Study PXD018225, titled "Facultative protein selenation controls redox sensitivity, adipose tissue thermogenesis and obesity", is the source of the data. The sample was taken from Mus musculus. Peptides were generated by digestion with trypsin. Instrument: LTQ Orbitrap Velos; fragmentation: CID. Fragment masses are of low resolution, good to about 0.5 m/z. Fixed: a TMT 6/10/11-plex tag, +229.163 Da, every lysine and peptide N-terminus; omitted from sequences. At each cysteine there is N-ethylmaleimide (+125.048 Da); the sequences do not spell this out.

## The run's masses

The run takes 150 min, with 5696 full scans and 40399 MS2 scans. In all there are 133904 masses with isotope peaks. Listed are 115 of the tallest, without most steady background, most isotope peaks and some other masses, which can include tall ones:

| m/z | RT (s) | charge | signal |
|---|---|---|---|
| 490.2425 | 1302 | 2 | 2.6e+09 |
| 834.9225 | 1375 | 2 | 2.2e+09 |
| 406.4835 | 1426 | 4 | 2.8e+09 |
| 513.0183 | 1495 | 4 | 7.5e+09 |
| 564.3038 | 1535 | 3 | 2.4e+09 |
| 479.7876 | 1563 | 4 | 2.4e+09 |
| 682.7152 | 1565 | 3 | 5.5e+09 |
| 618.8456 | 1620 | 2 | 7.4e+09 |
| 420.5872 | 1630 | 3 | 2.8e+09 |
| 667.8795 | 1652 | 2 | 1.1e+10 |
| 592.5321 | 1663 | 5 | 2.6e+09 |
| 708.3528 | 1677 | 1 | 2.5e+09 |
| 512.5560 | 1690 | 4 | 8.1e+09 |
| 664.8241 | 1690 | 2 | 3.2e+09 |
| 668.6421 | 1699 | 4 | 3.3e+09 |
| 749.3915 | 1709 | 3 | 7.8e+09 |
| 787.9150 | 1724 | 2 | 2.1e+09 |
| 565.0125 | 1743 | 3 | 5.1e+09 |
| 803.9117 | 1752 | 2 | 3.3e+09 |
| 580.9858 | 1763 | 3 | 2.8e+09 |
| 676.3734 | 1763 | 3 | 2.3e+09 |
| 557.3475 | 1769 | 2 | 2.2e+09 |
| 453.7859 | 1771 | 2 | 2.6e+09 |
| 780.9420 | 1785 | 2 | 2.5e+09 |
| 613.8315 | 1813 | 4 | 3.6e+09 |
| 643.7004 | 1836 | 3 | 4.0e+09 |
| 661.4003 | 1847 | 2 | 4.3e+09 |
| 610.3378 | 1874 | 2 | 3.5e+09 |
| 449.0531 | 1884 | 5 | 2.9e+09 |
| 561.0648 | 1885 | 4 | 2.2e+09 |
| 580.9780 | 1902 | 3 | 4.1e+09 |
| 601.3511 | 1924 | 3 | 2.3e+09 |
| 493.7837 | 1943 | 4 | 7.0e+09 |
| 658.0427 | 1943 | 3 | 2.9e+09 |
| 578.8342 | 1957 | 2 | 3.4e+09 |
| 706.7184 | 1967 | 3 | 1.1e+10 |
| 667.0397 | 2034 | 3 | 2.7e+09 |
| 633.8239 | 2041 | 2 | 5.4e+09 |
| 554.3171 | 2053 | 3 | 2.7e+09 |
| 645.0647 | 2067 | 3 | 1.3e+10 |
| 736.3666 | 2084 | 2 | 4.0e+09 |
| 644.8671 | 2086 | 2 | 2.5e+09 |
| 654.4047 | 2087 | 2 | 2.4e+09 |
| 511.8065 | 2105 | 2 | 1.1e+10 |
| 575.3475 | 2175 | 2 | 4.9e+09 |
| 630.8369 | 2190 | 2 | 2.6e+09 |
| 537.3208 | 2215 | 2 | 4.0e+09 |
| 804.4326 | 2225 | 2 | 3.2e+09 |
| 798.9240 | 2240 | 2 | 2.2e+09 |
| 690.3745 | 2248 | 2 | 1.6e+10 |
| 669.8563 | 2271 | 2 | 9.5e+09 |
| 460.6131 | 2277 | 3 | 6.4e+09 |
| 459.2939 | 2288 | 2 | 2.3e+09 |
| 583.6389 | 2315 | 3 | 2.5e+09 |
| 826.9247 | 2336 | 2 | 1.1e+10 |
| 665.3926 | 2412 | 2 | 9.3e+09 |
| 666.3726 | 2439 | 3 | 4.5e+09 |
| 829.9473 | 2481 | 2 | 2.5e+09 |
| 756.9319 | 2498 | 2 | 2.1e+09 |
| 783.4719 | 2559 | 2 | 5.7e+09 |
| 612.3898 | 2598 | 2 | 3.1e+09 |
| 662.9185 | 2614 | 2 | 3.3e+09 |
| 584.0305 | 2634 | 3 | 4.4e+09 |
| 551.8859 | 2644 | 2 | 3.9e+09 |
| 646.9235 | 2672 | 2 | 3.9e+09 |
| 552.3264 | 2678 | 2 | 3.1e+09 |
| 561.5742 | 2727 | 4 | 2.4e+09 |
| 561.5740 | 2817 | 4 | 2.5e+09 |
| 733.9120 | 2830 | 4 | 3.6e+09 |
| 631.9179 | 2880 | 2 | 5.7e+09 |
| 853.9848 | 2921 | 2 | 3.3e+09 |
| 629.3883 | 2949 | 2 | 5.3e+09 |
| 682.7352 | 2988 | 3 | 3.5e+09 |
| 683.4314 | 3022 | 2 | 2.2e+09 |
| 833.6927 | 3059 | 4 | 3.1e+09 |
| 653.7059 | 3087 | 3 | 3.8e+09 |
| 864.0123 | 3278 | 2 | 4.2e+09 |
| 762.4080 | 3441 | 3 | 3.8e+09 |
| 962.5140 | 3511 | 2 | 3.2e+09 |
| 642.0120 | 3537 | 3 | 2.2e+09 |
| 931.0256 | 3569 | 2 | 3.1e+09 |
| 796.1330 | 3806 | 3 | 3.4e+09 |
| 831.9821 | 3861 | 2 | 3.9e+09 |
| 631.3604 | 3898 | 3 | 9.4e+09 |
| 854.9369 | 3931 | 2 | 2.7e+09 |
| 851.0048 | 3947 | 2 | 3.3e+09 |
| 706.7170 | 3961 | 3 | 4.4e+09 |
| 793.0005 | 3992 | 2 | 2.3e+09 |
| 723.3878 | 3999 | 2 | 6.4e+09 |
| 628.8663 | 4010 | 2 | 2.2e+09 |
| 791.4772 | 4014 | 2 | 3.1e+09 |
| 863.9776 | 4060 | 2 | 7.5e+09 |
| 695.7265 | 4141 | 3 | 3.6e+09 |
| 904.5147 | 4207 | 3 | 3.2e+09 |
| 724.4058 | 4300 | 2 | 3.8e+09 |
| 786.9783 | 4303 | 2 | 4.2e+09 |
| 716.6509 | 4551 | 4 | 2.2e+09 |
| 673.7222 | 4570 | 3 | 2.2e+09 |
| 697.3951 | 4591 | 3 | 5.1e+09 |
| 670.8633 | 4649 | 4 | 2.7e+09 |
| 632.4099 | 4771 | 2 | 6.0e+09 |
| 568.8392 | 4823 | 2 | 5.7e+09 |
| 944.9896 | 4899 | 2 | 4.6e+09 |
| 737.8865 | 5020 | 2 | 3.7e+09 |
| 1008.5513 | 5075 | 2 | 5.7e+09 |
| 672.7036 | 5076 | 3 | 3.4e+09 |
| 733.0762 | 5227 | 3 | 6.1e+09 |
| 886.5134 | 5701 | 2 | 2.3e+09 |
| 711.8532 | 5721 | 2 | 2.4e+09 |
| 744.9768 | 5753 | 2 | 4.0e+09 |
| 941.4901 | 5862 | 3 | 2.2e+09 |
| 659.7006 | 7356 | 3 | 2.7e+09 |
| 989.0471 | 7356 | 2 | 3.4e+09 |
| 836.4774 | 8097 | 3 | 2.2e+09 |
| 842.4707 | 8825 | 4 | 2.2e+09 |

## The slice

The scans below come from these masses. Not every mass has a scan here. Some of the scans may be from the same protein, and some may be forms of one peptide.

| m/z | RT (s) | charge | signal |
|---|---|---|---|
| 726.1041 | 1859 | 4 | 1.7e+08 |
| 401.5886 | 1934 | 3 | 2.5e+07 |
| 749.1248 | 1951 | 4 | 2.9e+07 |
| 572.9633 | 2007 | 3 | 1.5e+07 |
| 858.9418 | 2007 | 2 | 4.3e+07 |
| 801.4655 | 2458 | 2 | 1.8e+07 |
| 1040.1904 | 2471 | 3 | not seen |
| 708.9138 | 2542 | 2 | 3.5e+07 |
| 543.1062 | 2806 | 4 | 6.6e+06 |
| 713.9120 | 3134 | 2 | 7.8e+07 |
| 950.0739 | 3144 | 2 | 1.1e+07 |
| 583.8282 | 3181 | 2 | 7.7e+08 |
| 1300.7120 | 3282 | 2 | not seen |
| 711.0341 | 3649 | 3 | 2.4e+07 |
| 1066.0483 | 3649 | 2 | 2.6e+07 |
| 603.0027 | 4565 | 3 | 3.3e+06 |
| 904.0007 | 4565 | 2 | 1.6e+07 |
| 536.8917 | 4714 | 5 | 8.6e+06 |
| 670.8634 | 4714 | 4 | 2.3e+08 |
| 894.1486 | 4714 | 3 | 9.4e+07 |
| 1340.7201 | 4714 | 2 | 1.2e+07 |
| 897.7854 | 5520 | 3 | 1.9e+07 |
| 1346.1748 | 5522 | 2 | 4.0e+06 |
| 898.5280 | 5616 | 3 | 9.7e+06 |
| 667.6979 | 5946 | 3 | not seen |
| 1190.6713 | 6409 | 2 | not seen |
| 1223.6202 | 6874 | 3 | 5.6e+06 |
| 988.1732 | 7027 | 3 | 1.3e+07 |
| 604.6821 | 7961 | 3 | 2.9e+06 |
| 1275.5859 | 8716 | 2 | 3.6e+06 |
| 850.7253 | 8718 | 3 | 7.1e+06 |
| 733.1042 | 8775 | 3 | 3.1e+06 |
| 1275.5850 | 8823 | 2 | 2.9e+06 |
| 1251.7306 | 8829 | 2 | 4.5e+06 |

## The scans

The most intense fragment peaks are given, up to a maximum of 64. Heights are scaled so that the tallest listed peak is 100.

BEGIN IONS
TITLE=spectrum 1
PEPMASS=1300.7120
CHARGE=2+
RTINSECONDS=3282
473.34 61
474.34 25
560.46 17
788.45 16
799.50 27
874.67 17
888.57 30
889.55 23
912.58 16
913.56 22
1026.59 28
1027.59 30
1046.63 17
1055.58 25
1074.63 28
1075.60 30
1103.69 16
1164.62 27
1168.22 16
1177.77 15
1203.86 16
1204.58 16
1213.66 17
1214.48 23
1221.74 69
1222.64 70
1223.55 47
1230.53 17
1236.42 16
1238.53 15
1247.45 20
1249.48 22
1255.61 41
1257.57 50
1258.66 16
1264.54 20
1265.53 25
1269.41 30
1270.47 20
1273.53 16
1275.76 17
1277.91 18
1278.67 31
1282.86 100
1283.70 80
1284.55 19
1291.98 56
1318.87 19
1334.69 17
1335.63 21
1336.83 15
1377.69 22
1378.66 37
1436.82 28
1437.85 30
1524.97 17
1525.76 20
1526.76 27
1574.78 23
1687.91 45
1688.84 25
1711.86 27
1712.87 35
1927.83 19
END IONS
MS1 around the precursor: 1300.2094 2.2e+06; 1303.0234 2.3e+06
Sequences that fit:
  FNGGGHIN[Deamidated]HTIFWTNLSPK with an M+1 precursor: 55%
  FNGGGHINHTIFWTN[Deamidated]LSPK with an M+1 precursor: 20%
  FNGGGHINHTIFWTNLSPK with an M+2 precursor: 15%
What each peak is (top candidate): {"473.34": "y(2)", "560.46": "y(3)", "799.50": "b(6)", "888.57": "y(6)", "912.58": "b(7)", "1026.59": "y(16)²⁺", "1027.59": "b(8)", "1074.63": "y(7)", "1164.62": "b(9)", "1204.58": "y(8)-NH3", "1221.74": "y(8)", "1265.53": "b(10)", "1334.69": "y(9)", "1378.66": "b(11)", "1525.76": "b(12)", "1687.91": "y(12)", "1688.84": "y(12) isotope", "1711.86": "b(13)", "1712.87": "b(13) isotope"}

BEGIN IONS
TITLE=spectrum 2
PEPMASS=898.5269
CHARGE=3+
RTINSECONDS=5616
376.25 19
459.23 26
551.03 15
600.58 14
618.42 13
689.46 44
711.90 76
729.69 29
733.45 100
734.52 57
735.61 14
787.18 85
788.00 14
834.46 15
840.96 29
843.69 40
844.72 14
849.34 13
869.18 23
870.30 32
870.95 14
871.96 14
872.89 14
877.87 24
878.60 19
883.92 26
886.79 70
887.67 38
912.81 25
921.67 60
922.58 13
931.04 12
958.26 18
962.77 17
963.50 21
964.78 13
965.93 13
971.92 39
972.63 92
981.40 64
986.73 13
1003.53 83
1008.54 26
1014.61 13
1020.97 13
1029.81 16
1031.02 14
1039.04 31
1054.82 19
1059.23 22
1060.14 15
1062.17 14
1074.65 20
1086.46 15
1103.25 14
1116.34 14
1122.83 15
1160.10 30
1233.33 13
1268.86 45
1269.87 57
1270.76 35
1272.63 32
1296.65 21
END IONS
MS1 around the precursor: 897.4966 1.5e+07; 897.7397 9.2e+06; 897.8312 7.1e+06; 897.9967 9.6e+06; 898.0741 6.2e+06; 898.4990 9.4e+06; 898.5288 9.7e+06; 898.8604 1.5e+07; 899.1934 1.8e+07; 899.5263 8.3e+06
Sequences that fit:
  TIKDIAVEEDLSSTPLFK: 99%
What each peak is: {"376.25": "y(1)", "551.03": "b(6)²⁺", "600.58": "b(7)²⁺", "618.42": "y(3)-H2O", "729.69": "b(9)²⁺", "733.45": "y(4)", "734.52": "y(4) isotope", "787.18": "b(10)²⁺", "834.46": "y(5)", "843.69": "b(11)²⁺", "886.79": "b(12)²⁺", "921.67": "y(6)", "922.58": "y(6) isotope", "981.40": "b(14)²⁺", "1008.54": "y(7)", "1029.81": "b(15)²⁺ or b(5)", "1086.46": "b(16)²⁺", "1160.10": "b(17)²⁺"}

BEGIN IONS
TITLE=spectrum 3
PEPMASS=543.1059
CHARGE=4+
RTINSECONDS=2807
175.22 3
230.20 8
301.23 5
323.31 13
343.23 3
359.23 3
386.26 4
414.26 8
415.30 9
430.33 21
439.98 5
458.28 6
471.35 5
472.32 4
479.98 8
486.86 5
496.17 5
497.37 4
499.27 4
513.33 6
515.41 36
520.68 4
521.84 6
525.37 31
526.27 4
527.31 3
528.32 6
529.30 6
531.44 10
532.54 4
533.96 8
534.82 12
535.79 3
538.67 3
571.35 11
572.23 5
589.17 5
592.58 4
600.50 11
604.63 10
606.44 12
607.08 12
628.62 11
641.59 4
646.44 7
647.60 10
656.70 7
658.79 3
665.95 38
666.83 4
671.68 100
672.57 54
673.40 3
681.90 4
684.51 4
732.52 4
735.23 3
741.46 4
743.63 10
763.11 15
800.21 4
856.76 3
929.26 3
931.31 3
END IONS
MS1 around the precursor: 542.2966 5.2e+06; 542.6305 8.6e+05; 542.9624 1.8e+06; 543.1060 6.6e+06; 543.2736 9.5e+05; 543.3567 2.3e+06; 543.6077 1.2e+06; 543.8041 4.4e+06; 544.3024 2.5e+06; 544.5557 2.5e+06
Sequences that fit:
  EVLLGLKPSEIKR: 99%
What each peak is: {"175.22": "y(1)", "323.31": "y(3)²⁺", "359.23": "b(1)", "430.33": "a(2)", "458.28": "b(2)", "479.98": "y(6)²⁺", "515.41": "y(2)-NH3", "533.96": "y(10)³⁺", "571.35": "b(3)", "572.23": "b(3) isotope", "604.63": "y(12)³⁺", "606.44": "b(7)²⁺", "665.95": "b(12)³⁺", "684.51": "b(4)", "741.46": "b(5)", "743.63": "y(9)²⁺", "763.11": "b(10)²⁺", "800.21": "y(10)²⁺", "856.76": "y(11)²⁺"}

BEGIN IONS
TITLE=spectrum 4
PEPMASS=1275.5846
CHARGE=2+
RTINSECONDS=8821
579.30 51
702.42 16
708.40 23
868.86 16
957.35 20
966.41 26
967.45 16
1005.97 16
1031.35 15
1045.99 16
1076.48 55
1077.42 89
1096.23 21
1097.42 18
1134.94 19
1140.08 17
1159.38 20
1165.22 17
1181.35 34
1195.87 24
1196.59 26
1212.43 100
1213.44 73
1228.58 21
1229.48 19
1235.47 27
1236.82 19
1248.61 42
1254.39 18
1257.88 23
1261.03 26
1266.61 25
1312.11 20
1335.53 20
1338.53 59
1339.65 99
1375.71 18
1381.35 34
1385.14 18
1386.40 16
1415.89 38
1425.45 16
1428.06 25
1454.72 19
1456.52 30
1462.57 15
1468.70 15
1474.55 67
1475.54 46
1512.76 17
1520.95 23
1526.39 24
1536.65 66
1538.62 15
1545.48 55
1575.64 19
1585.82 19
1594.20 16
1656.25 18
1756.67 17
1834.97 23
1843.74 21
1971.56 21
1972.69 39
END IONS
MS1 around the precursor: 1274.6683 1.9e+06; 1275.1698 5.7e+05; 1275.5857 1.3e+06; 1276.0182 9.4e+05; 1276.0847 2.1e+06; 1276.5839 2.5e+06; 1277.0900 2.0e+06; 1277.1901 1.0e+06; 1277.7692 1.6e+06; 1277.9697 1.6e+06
Sequences that fit:
  YADESGNMDFDNFISCLVR: 90%
What each peak is: {"579.30": "b(3)", "702.42": "y(5)", "708.40": "b(4)", "966.41": "b(7)", "967.45": "b(7) isotope", "1076.48": "y(8)", "1097.42": "b(8)", "1212.43": "b(9)", "1213.44": "b(9) isotope", "1266.61": "prec-H2O²⁺", "1338.53": "y(10)", "1456.52": "b(11)-H2O", "1474.55": "b(11)", "1475.54": "b(11) isotope"}

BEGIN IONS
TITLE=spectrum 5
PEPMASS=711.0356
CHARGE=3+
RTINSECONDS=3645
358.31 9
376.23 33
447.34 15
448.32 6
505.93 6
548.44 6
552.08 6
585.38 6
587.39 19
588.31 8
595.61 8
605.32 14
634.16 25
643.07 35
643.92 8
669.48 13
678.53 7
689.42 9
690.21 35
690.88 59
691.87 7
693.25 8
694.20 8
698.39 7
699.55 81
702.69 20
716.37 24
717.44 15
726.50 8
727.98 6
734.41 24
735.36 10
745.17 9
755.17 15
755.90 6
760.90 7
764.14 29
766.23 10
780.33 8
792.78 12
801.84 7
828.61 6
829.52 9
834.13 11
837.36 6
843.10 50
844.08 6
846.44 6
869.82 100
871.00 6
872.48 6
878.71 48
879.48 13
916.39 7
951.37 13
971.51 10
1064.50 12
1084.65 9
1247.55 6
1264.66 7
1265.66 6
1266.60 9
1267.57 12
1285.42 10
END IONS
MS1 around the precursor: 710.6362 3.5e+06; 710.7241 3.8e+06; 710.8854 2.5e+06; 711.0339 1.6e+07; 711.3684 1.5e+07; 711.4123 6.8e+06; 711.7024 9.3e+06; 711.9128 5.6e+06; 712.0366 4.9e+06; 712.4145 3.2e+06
Sequences that fit:
  FATEYCNTIEGTAK: 99%
What each peak is: {"358.31": "y(1)-H2O", "376.23": "y(1)", "447.34": "y(2)", "548.44": "y(3)", "587.39": "y(4)-H2O", "605.32": "y(4)", "643.07": "b(8)²⁺", "678.53": "b(4)", "690.21": "b(9)-H2O²⁺", "699.55": "b(9)²⁺", "716.37": "y(5)-H2O", "717.44": "y(5)-H2O isotope", "734.41": "y(5)", "735.36": "y(5) isotope", "764.14": "b(10)²⁺", "792.78": "b(11)²⁺", "829.52": "y(6)-H2O", "843.10": "b(12)²⁺", "878.71": "b(13)²⁺", "1266.60": "b(8)-H2O"}

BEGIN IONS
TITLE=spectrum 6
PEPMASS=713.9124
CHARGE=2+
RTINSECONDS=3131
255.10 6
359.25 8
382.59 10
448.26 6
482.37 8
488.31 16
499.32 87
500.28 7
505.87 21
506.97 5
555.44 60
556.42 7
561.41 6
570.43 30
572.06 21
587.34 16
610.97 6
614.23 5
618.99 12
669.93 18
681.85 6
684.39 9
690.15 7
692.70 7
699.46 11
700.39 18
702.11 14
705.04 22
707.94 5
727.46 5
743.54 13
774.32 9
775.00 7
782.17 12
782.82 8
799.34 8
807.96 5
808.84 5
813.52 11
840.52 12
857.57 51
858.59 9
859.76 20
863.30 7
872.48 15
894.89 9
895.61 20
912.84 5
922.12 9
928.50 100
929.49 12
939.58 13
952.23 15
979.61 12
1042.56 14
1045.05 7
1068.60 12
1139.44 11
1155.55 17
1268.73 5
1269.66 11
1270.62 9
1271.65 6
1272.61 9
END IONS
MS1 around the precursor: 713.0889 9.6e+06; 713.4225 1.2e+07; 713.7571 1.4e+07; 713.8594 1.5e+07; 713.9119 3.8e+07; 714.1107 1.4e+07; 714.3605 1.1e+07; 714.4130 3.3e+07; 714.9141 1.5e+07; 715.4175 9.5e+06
Sequences that fit:
  EEVLLDNIPR: 99%
What each peak is: {"255.10": "y(2)-NH3", "359.25": "b(1)", "482.37": "y(4)-NH3", "488.31": "b(2)", "499.32": "y(4)", "500.28": "y(4) isotope", "587.34": "b(3)", "614.23": "y(5)", "700.39": "b(4)", "705.04": "prec-H2O²⁺", "727.46": "y(6)", "813.52": "b(5)", "840.52": "y(7)", "928.50": "b(6)", "929.49": "b(6) isotope", "939.58": "y(8)", "1042.56": "b(7)", "1068.60": "y(9)", "1155.55": "b(8)"}

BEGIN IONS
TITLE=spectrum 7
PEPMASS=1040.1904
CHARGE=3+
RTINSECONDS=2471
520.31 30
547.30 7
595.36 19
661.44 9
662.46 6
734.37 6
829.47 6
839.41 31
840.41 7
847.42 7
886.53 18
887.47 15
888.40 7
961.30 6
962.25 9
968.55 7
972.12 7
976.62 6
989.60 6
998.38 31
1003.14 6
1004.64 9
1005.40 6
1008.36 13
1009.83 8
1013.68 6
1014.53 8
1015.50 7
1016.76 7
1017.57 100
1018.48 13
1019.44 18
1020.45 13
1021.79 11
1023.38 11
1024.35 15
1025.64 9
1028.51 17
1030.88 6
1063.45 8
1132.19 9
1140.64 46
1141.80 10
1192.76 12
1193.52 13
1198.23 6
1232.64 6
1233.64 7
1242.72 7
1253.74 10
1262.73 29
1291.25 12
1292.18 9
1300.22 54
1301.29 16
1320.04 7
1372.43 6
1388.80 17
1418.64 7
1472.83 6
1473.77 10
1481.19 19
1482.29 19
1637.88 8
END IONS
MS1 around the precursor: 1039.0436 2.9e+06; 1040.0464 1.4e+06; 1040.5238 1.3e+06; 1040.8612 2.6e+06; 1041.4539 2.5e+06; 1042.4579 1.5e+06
Sequences that fit:
  LHDEDHTVVASNNGPAFTVEVDGSK, carrying a sodium ion in place of a proton (+21.982 Da) at an undetermined site: 90%
What each peak is: {"520.31": "y(3)", "595.36": "b(3)", "734.37": "y(5)", "839.41": "b(5)", "840.41": "b(5) isotope", "972.12": "y(17)²⁺", "976.62": "b(6)", "1017.57": "b(17)²⁺", "1021.79": "y(18)²⁺", "1140.64": "y(20)²⁺", "1193.52": "b(20)²⁺", "1198.23": "y(21)²⁺", "1232.64": "y(9)", "1233.64": "b(21)-H2O²⁺", "1242.72": "b(21)²⁺", "1253.74": "y(22)-H2O²⁺", "1262.73": "y(22)²⁺", "1291.25": "b(22)-H2O²⁺", "1300.22": "b(22)²⁺", "1372.43": "b(24)²⁺", "1388.80": "y(24)²⁺"}

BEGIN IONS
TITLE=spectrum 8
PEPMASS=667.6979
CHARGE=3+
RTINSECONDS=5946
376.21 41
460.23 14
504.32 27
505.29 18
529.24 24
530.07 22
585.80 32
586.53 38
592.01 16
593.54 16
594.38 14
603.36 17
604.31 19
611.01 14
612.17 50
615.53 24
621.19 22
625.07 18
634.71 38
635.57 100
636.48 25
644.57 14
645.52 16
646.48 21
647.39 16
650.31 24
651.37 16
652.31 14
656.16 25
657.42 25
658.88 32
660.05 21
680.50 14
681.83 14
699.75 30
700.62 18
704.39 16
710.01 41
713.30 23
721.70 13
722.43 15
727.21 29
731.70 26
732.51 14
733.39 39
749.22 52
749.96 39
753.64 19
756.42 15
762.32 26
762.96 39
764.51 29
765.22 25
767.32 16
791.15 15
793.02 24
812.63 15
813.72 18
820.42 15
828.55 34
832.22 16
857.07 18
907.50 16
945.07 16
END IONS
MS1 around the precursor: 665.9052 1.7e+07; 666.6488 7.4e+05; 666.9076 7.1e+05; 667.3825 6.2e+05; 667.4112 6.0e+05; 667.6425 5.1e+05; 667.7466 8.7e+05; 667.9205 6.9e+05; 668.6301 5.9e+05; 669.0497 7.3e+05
Sequences that fit:
  DLQLLEDGDLTVIGDR: 25%
What each peak is: {"460.23": "y(4)", "586.53": "b(3) or y(11)-H2O²⁺", "812.63": "b(5)"}

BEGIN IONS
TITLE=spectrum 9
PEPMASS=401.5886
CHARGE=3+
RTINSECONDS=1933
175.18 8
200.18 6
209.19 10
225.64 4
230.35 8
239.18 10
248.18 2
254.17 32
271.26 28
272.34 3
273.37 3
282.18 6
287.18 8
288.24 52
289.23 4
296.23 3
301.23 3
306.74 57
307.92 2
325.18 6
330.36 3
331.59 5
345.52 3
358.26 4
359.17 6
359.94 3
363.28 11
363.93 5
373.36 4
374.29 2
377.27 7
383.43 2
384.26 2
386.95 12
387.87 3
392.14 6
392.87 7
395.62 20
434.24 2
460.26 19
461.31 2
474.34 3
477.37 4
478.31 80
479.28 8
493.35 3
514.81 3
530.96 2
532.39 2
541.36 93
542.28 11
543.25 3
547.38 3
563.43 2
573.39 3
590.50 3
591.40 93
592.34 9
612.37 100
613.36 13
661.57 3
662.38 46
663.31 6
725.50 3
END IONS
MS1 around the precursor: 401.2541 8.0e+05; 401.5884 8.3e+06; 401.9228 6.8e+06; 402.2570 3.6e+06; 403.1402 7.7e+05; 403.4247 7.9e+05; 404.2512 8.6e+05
Sequences that fit: no peptide assigned

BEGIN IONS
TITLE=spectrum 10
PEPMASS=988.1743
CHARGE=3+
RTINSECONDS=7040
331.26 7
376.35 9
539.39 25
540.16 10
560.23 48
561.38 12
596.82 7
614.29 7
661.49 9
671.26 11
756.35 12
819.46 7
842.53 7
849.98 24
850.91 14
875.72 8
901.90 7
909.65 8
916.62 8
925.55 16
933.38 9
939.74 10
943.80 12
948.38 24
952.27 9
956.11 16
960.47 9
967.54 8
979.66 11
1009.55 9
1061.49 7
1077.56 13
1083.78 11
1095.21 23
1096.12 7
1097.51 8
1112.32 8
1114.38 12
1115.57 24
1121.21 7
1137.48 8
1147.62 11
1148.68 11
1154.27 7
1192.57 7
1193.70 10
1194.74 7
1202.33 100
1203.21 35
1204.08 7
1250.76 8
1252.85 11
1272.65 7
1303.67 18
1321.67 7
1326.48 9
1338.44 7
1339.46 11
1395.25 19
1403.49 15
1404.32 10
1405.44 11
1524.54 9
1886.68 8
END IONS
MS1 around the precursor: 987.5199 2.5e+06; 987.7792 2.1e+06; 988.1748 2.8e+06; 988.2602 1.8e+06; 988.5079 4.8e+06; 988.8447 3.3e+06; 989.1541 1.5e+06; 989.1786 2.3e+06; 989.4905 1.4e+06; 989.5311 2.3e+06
Sequences that fit:
  QSDPLNDDVLLAMEDMGLDKER: 90%
What each peak is: {"331.26": "y(3)²⁺", "539.39": "y(7)²⁺", "560.23": "b(3)", "561.38": "b(3) isotope", "596.82": "y(8)²⁺", "661.49": "y(3) or y(9)²⁺", "756.35": "b(12)²⁺", "875.72": "y(13)²⁺", "943.80": "b(15)²⁺", "1077.56": "y(7)", "1097.51": "b(8)-NH3 or y(17)²⁺", "1114.38": "b(8)", "1192.57": "y(8)", "1202.33": "y(19)²⁺", "1250.76": "y(20)-H2O²⁺", "1321.67": "y(9)", "1326.48": "b(10)"}

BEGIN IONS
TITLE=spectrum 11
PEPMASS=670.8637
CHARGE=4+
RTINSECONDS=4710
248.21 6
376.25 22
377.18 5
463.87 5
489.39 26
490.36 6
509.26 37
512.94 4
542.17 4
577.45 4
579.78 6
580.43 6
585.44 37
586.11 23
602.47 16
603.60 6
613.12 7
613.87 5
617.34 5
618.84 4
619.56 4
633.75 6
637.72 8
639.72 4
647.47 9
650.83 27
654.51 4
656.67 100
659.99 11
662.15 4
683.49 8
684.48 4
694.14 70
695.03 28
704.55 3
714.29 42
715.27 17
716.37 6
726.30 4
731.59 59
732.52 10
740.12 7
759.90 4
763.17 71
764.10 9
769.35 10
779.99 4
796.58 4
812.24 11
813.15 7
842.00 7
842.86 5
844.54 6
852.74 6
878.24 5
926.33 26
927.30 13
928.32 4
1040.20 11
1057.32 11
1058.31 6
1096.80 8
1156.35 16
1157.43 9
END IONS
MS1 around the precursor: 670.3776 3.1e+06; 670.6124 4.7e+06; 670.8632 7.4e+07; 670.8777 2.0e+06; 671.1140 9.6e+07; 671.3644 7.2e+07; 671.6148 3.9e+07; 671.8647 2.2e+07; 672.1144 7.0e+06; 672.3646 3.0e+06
Sequences that fit:
  CDVRDPDMVHNTVLELIK: 95%
What each peak is: {"376.25": "y(1)", "377.18": "y(1) isotope", "489.39": "y(2)", "490.36": "y(2) isotope", "509.26": "y(11)³⁺", "585.44": "y(3)-NH3", "602.47": "y(3)", "603.60": "y(3) isotope", "650.83": "b(14)³⁺", "731.59": "y(4)", "732.52": "y(4) isotope", "763.17": "y(11)²⁺ or b(17)-H2O³⁺", "769.35": "b(17)³⁺", "844.54": "y(5)", "1040.20": "b(15)²⁺", "1096.80": "b(16)²⁺"}

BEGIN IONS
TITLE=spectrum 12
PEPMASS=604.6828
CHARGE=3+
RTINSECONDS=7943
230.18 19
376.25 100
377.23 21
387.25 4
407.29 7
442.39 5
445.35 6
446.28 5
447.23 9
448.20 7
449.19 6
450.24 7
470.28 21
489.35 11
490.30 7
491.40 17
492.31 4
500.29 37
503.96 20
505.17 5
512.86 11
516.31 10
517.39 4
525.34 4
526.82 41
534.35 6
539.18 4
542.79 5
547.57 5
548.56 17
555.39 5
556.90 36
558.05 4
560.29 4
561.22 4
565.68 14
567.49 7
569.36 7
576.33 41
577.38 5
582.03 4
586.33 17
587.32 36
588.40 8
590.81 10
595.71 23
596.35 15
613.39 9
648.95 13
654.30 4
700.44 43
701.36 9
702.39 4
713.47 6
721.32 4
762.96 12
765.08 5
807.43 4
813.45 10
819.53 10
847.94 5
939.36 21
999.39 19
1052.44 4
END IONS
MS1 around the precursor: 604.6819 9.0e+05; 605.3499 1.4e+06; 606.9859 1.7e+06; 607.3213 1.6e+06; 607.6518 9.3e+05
Sequences that fit:
  IVSCGNAIIAEVLR: 99%
What each peak is: {"387.25": "y(3)", "407.29": "y(7)²⁺", "442.39": "b(2)", "500.29": "b(7)²⁺ or y(9)²⁺", "516.31": "y(4)", "517.39": "y(4) isotope", "556.90": "b(8)²⁺", "569.36": "y(5)-H2O", "587.32": "y(5)", "588.40": "y(5) isotope", "613.39": "b(9)²⁺", "648.95": "b(10)²⁺", "700.44": "y(6)", "701.36": "y(6) isotope", "713.47": "b(11)²⁺", "762.96": "b(12)²⁺", "813.45": "y(7)", "819.53": "b(13)²⁺", "999.39": "b(7)"}

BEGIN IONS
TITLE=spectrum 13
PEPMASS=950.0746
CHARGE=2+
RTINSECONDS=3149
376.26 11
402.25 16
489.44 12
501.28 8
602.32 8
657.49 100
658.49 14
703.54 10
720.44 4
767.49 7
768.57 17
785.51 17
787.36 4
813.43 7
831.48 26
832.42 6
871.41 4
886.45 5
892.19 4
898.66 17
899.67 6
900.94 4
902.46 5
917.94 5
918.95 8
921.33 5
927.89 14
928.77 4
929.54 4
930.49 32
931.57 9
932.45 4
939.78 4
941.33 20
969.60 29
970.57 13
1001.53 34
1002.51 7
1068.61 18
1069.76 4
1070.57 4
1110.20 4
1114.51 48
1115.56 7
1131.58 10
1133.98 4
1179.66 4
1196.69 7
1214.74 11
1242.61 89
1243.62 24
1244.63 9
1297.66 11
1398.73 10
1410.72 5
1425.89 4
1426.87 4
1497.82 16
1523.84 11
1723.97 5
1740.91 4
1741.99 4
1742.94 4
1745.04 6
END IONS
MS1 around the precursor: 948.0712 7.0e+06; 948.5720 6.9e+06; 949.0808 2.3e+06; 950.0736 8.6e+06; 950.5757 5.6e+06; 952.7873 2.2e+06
Sequences that fit:
  GDVTTQVALQPALK: 99%
What each peak is: {"376.26": "y(1)", "402.25": "b(2)", "489.44": "y(2)", "501.28": "b(3)", "602.32": "b(4)", "657.49": "y(4)", "658.49": "y(4) isotope", "703.54": "b(5)", "767.49": "y(5)-H2O", "768.57": "y(5)-NH3", "785.51": "y(5)", "813.43": "b(6)-H2O", "831.48": "b(6)", "832.42": "b(6) isotope", "898.66": "y(6)", "899.67": "y(6) isotope", "902.46": "a(7)", "930.49": "b(7)", "931.57": "b(7) isotope", "941.33": "prec-H2O²⁺", "969.60": "y(7)", "970.57": "y(7) isotope", "1001.53": "b(8)", "1002.51": "b(8) isotope", "1068.61": "y(8)", "1069.76": "y(8) isotope", "1114.51": "b(9)", "1115.56": "b(9) isotope", "1179.66": "y(9)-NH3", "1196.69": "y(9)", "1214.74": "a(10)", "1242.61": "b(10)", "1243.62": "b(10) isotope", "1297.66": "y(10)", "1398.73": "y(11)", "1410.72": "b(12)", "1497.82": "y(12)", "1523.84": "b(13)"}

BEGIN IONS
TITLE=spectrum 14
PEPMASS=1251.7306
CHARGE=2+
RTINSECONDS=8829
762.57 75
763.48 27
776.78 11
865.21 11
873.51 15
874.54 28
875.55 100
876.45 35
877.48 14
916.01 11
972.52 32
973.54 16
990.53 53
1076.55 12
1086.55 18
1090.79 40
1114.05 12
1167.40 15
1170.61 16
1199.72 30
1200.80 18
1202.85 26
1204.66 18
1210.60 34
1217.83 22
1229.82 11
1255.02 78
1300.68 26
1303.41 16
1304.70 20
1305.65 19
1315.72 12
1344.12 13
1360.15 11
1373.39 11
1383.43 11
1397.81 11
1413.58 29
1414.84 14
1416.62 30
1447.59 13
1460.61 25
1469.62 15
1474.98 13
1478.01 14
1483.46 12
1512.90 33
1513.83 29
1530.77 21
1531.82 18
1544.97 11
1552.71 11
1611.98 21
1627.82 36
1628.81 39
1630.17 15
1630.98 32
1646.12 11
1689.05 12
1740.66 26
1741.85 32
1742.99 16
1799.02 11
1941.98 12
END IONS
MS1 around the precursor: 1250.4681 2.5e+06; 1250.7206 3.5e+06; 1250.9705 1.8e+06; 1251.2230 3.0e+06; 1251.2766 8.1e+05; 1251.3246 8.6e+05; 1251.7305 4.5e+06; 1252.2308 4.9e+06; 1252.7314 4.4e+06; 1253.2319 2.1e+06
Sequences that fit:
  VFSPNVVNLTLVDLPGMTK: 99%
What each peak is: {"762.57": "y(5)", "763.48": "y(5) isotope", "865.21": "y(14)²⁺", "873.51": "b(6)", "875.55": "y(6)", "876.45": "y(6) isotope", "972.52": "b(7)", "973.54": "b(7) isotope", "990.53": "y(7)", "1086.55": "b(8)", "1199.72": "b(9)", "1200.80": "b(9) isotope", "1202.85": "y(9)", "1300.68": "b(10)", "1416.62": "y(11)", "1512.90": "b(12)", "1513.83": "b(12) isotope", "1530.77": "y(12)", "1531.82": "y(12) isotope", "1611.98": "y(13)-H2O", "1627.82": "b(13)", "1628.81": "b(13) isotope"}

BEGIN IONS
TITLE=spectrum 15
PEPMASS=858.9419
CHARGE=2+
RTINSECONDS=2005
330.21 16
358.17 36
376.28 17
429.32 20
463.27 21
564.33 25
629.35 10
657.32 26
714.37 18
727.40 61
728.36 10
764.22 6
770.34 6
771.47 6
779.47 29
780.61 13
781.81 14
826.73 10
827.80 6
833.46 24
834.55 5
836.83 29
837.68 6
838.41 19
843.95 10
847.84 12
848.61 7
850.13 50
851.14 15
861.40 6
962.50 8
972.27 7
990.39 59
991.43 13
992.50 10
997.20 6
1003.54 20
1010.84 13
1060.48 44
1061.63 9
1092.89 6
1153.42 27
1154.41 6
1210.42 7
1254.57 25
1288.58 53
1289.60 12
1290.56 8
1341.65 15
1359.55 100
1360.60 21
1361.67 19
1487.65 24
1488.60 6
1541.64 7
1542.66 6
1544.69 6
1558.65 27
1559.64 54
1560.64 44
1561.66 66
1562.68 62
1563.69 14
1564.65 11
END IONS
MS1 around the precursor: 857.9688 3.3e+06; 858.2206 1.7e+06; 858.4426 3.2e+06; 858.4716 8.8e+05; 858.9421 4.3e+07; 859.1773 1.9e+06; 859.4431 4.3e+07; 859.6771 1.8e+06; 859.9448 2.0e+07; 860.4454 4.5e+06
Sequences that fit:
  QACGFEYTSK: 99%
What each peak is: {"330.21": "a(1)", "358.17": "b(1)", "376.28": "y(1)", "429.32": "b(2)", "463.27": "y(2)", "564.33": "y(3)", "629.35": "a(3)", "657.32": "b(3)", "714.37": "b(4)", "727.40": "y(4)", "728.36": "y(4) isotope", "838.41": "y(5)-H2O", "850.13": "prec-H2O²⁺", "861.40": "b(5)", "962.50": "a(6)", "990.39": "b(6)", "991.43": "b(6) isotope", "1003.54": "y(6)", "1060.48": "y(7)", "1061.63": "y(7) isotope", "1153.42": "b(7)", "1154.41": "b(7) isotope", "1254.57": "b(8)", "1288.58": "y(8)", "1289.60": "y(8) isotope", "1341.65": "b(9) or y(9)-H2O", "1359.55": "y(9)", "1360.60": "y(9) isotope"}

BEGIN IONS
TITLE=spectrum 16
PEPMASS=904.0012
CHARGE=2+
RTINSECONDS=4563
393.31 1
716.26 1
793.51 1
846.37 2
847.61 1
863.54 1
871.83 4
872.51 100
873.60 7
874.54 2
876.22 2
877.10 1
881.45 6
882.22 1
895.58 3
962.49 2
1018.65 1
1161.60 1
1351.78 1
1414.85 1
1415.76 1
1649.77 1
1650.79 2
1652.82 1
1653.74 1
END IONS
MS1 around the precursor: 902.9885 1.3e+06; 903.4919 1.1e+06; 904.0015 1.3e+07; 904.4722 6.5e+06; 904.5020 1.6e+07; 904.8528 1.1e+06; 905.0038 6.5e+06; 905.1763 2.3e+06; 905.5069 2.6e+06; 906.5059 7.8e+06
Sequences that fit:
  YGPVFSFTM[Oxidation]VGK: 90%
What each peak is: none made

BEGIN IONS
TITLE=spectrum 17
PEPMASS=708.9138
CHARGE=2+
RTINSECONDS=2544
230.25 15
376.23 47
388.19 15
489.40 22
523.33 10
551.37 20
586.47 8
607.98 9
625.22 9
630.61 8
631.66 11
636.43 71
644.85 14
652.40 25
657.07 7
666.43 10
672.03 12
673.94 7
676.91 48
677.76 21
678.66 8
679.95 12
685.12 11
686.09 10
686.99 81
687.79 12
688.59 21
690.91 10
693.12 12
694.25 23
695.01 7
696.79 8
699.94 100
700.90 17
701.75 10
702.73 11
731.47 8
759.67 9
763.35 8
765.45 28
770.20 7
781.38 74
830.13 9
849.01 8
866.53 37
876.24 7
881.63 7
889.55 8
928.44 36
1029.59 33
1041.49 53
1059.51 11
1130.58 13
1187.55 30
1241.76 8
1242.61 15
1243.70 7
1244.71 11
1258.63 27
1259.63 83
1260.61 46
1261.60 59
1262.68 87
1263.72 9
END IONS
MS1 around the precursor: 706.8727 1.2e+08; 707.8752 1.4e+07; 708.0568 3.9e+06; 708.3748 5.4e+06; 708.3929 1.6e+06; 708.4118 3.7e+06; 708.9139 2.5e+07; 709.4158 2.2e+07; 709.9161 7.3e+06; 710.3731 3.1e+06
Sequences that fit:
  GTYTEFLK: 99%
What each peak is: {"376.23": "y(1)", "388.19": "b(2)", "489.40": "y(2)", "523.33": "a(3)", "551.37": "b(3)", "636.43": "y(3)", "652.40": "b(4)", "699.94": "prec-H2O²⁺", "763.35": "b(5)-H2O", "765.45": "y(4)", "781.38": "b(5)", "866.53": "y(5)", "928.44": "b(6)", "1029.59": "y(6)", "1041.49": "b(7)", "1130.58": "y(7)"}

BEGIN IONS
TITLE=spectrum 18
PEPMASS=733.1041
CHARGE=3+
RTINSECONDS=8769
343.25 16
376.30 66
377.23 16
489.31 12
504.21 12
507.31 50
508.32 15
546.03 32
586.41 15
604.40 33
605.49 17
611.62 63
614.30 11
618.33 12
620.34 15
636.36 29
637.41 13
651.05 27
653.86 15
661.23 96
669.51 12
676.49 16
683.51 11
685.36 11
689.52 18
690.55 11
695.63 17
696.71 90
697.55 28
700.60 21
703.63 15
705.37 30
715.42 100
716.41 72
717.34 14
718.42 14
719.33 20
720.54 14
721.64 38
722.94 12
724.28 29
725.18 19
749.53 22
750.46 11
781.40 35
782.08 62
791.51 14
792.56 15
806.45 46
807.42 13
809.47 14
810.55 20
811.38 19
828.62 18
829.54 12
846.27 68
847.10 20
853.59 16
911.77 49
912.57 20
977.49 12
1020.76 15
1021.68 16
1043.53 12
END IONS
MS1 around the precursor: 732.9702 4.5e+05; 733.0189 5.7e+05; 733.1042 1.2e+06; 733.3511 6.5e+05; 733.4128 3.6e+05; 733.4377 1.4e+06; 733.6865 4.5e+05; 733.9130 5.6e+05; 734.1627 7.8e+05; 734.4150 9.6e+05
Sequences that fit:
  LPIGAQPLAMVAGLEMK: 90%
What each peak is: {"343.25": "b(1)", "376.30": "y(1)", "377.23": "y(1) isotope", "507.31": "y(2)", "508.32": "y(2) isotope", "546.03": "b(9)²⁺", "611.62": "b(10)²⁺", "618.33": "y(3)-H2O", "636.36": "y(3)", "637.41": "y(3) isotope", "661.23": "b(11)²⁺", "696.71": "b(12)²⁺", "749.53": "y(4)", "750.46": "y(4) isotope", "781.40": "b(14)²⁺", "791.51": "b(6)-H2O", "806.45": "y(5)", "807.42": "y(5) isotope", "809.47": "b(6)", "846.27": "b(15)²⁺", "911.77": "b(16)²⁺"}

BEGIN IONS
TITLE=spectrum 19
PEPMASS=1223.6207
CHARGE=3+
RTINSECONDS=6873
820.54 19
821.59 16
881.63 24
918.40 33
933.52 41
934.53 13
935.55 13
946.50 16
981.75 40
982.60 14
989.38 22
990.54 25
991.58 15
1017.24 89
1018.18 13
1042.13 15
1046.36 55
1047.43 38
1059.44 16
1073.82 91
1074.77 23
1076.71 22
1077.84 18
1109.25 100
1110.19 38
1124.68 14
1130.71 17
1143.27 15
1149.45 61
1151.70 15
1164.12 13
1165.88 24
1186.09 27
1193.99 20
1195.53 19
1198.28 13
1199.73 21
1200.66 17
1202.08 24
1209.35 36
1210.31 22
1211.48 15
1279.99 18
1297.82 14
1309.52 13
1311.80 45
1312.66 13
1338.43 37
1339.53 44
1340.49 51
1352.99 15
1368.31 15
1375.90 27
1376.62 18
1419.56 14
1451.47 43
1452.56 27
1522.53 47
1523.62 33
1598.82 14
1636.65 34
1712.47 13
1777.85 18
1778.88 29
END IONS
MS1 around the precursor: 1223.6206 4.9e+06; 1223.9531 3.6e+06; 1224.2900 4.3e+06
Sequences that fit: none found

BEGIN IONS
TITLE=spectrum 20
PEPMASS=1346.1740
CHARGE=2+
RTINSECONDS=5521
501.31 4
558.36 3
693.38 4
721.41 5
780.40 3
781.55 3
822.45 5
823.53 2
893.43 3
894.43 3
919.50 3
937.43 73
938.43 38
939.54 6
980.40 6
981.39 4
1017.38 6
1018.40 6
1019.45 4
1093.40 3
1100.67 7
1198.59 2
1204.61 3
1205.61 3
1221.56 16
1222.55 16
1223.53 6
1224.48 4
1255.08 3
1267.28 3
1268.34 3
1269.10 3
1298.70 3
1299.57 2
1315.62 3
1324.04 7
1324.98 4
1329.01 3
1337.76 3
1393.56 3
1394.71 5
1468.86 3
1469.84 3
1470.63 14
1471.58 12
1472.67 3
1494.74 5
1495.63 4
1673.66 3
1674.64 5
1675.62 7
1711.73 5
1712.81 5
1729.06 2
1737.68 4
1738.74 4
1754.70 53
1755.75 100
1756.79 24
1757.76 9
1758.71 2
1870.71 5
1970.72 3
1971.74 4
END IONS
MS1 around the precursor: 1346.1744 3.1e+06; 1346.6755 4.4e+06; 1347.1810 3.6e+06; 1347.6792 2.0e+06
Sequences that fit:
  AVTGYTDPYTGDQISLFQAMQR: 99%
What each peak is: {"501.31": "b(3)", "558.36": "b(4)", "693.38": "a(5)", "721.41": "b(5)", "780.40": "y(6)", "822.45": "b(6)", "823.53": "b(6) isotope", "893.43": "y(7)", "919.50": "b(7)-H2O", "937.43": "b(7)", "938.43": "b(7) isotope", "980.40": "y(8)", "981.39": "y(8) isotope", "1093.40": "y(9)", "1204.61": "y(10)-NH3", "1221.56": "y(10)", "1222.55": "y(10) isotope", "1298.70": "b(10)", "1299.57": "b(10) isotope", "1393.56": "y(12)", "1470.63": "b(12)", "1471.58": "b(12) isotope", "1494.74": "y(13)", "1495.63": "y(13) isotope", "1711.73": "b(14)", "1712.81": "b(14) isotope", "1737.68": "y(15)-NH3", "1738.74": "y(15)-NH3 isotope", "1754.70": "y(15)"}

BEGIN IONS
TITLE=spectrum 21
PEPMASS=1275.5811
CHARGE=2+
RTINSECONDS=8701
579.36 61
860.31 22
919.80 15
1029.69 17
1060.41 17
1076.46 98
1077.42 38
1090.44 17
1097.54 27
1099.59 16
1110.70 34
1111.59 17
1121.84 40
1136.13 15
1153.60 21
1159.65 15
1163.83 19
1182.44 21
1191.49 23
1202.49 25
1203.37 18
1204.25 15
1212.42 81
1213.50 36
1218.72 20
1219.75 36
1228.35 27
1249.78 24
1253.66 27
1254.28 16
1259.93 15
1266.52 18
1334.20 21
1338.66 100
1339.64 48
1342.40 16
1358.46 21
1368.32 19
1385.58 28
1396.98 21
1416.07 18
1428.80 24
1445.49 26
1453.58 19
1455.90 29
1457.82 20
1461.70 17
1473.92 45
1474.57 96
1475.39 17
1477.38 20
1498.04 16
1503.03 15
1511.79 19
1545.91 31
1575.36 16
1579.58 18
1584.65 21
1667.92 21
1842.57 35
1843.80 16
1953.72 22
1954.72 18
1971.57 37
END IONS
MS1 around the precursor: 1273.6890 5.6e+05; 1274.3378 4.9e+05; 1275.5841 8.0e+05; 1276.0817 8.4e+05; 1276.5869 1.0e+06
Same precursor as scan 4, but 2 min earlier. Shared peaks include scan 4's b(3), b(8), b(9), b(11), y(8) and y(10).
Sequences that fit:
  YADESGNMDFDNFISCLVR: 90%
What each peak is: {"579.36": "b(3)", "1076.46": "y(8)", "1077.42": "y(8) isotope", "1097.54": "b(8)", "1191.49": "y(9)", "1212.42": "b(9)", "1213.50": "b(9) isotope", "1266.52": "prec-H2O²⁺", "1338.66": "y(10)", "1339.64": "y(10) isotope", "1342.40": "b(10)-NH3", "1453.58": "y(11)", "1474.57": "b(11)", "1475.39": "b(11) isotope", "1584.65": "y(12)", "1842.57": "y(15)", "1953.72": "y(16)-H2O", "1954.72": "y(16)-H2O isotope", "1971.57": "y(16)"}

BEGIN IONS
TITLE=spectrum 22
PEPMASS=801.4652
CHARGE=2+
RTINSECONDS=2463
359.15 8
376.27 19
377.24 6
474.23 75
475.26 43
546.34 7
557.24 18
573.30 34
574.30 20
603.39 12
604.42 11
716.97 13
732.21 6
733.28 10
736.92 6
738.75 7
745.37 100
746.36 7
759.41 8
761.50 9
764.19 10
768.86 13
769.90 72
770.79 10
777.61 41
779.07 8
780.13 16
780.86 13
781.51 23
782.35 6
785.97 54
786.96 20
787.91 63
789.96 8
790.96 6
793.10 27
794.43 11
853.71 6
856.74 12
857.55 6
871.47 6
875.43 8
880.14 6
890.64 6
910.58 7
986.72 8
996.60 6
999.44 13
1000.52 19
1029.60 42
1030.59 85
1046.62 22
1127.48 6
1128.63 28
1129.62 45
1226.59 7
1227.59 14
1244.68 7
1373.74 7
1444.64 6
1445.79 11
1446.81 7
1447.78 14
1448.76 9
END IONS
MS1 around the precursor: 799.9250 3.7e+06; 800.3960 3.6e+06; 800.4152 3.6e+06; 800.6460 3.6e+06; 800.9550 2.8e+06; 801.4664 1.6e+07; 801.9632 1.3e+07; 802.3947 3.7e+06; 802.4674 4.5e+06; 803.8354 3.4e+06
Sequences that fit:
  EDVPSLEGAVK: 99%
What each peak is: {"376.27": "y(1)", "377.24": "y(1) isotope", "474.23": "b(2)", "546.34": "y(3)", "573.30": "b(3)", "603.39": "y(4)", "999.44": "b(7)", "1029.60": "y(8)", "1127.48": "b(9)", "1128.63": "y(9)"}

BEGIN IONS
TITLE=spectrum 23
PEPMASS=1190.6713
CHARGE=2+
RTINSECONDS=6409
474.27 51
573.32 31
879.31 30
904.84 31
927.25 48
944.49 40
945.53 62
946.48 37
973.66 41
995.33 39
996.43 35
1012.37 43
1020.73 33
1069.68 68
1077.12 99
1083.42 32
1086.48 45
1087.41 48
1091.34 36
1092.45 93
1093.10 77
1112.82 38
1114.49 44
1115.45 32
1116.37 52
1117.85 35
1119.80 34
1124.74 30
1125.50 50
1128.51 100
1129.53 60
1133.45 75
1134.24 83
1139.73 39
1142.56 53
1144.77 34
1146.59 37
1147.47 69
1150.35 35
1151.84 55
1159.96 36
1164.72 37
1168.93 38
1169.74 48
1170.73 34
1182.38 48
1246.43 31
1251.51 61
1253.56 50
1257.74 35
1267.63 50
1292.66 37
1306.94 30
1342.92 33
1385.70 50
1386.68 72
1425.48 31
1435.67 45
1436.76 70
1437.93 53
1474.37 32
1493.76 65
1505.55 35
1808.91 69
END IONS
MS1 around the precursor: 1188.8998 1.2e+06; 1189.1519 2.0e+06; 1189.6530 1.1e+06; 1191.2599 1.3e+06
Sequences that fit:
  EDVPAFGPPLPSPPVFQK: 90%
What each peak is: {"474.27": "b(2)", "573.32": "b(3)", "944.49": "y(6)", "945.53": "b(7)", "946.48": "b(7) isotope", "1128.51": "y(8)", "1129.53": "y(8) isotope", "1139.73": "b(9)", "1435.67": "y(11)", "1436.76": "b(12)", "1437.93": "b(12) isotope"}

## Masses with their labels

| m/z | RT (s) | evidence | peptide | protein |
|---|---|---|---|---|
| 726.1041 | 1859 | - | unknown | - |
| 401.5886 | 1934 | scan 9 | unknown | - |
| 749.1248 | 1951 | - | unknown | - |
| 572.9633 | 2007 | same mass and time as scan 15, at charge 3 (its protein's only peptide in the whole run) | QACGFEYTSK | Cul1 (rests on one peptide) |
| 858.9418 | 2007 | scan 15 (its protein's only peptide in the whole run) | QACGFEYTSK | Cul1 (rests on one peptide) |
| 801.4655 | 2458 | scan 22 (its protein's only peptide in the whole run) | EDVPSLEGAVK | Pofut2 (rests on one peptide) |
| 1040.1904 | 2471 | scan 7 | LHDEDHTVVASNNGPAFTVEVDGSK and a sodium ion in place of a proton (+21.982 Da), position not fixed by the fragments | Pcca |
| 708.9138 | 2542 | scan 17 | GTYTEFLK | Abcc4 |
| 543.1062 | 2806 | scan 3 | EVLLGLKPSEIKR | Arhgef12 |
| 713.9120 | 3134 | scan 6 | EEVLLDNIPR | Washc5 |
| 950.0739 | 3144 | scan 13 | GDVTTQVALQPALK | Sod2 |
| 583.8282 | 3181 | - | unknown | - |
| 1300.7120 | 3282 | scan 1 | FNGGGHIN[Deamidated]HTIFWTNLSPK with an M+1 precursor (uncertain) | Sod2 |
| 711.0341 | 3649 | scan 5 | FATEYCNTIEGTAK | Dnm1l |
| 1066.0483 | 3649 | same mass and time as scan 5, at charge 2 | FATEYCNTIEGTAK | Dnm1l |
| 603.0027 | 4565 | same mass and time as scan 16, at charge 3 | YGPVFSFTM[Oxidation]VGK | Cyp51a1 |
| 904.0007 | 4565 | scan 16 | YGPVFSFTM[Oxidation]VGK | Cyp51a1 |
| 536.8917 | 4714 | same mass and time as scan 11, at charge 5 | CDVRDPDMVHNTVLELIK | Decr1 |
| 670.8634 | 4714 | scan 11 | CDVRDPDMVHNTVLELIK | Decr1 |
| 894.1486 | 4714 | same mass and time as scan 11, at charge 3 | CDVRDPDMVHNTVLELIK | Decr1 |
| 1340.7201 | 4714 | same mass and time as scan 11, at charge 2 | CDVRDPDMVHNTVLELIK | Decr1 |
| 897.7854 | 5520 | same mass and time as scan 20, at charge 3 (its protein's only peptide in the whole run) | AVTGYTDPYTGDQISLFQAMQR | Eppk1 (rests on one peptide) |
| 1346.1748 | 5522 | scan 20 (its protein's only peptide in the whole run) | AVTGYTDPYTGDQISLFQAMQR | Eppk1 (rests on one peptide) |
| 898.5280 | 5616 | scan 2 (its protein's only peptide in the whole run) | TIKDIAVEEDLSSTPLFK | Ncf4 (rests on one peptide) |
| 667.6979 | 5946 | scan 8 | DLQLLEDGDLTVIGDR (only a guess) | Abcc4, if the peptide is right |
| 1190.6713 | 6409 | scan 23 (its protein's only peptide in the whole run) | EDVPAFGPPLPSPPVFQK | Rap1gap2 (rests on one peptide) |
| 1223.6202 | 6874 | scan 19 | unknown | - |
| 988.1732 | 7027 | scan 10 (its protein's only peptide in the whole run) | QSDPLNDDVLLAMEDMGLDKER | Sik3 (rests on one peptide) |
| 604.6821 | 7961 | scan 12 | IVSCGNAIIAEVLR | Washc5 |
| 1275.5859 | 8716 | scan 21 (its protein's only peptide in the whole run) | YADESGNMDFDNFISCLVR | Capns1 (rests on one peptide) |
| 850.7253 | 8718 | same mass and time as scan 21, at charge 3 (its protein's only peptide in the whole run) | YADESGNMDFDNFISCLVR | Capns1 (rests on one peptide) |
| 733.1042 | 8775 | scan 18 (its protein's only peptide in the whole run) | LPIGAQPLAMVAGLEMK | Ocrl (rests on one peptide) |
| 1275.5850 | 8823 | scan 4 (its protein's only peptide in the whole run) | YADESGNMDFDNFISCLVR | Capns1 (rests on one peptide) |
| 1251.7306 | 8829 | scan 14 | VFSPNVVNLTLVDLPGMTK | Dnm1l |

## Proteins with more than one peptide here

- Scans 1 and 13: 2 peptides of Superoxide dismutase [Mn], mitochondrial (Sod2, P09671). These scans cover residues 76-108 of its 222 residues.
- Scans 5 and 14: 2 peptides of Dynamin-1-like protein (Dnm1l, Q8K1M6). These scans cover residues 134-152 and 340-353 of its 736 residues.
- Scans 6 and 12: 2 peptides of WASH complex subunit 5 (Washc5, Q8C2E7). These scans cover residues 18-31 and 352-361 of its 1159 residues.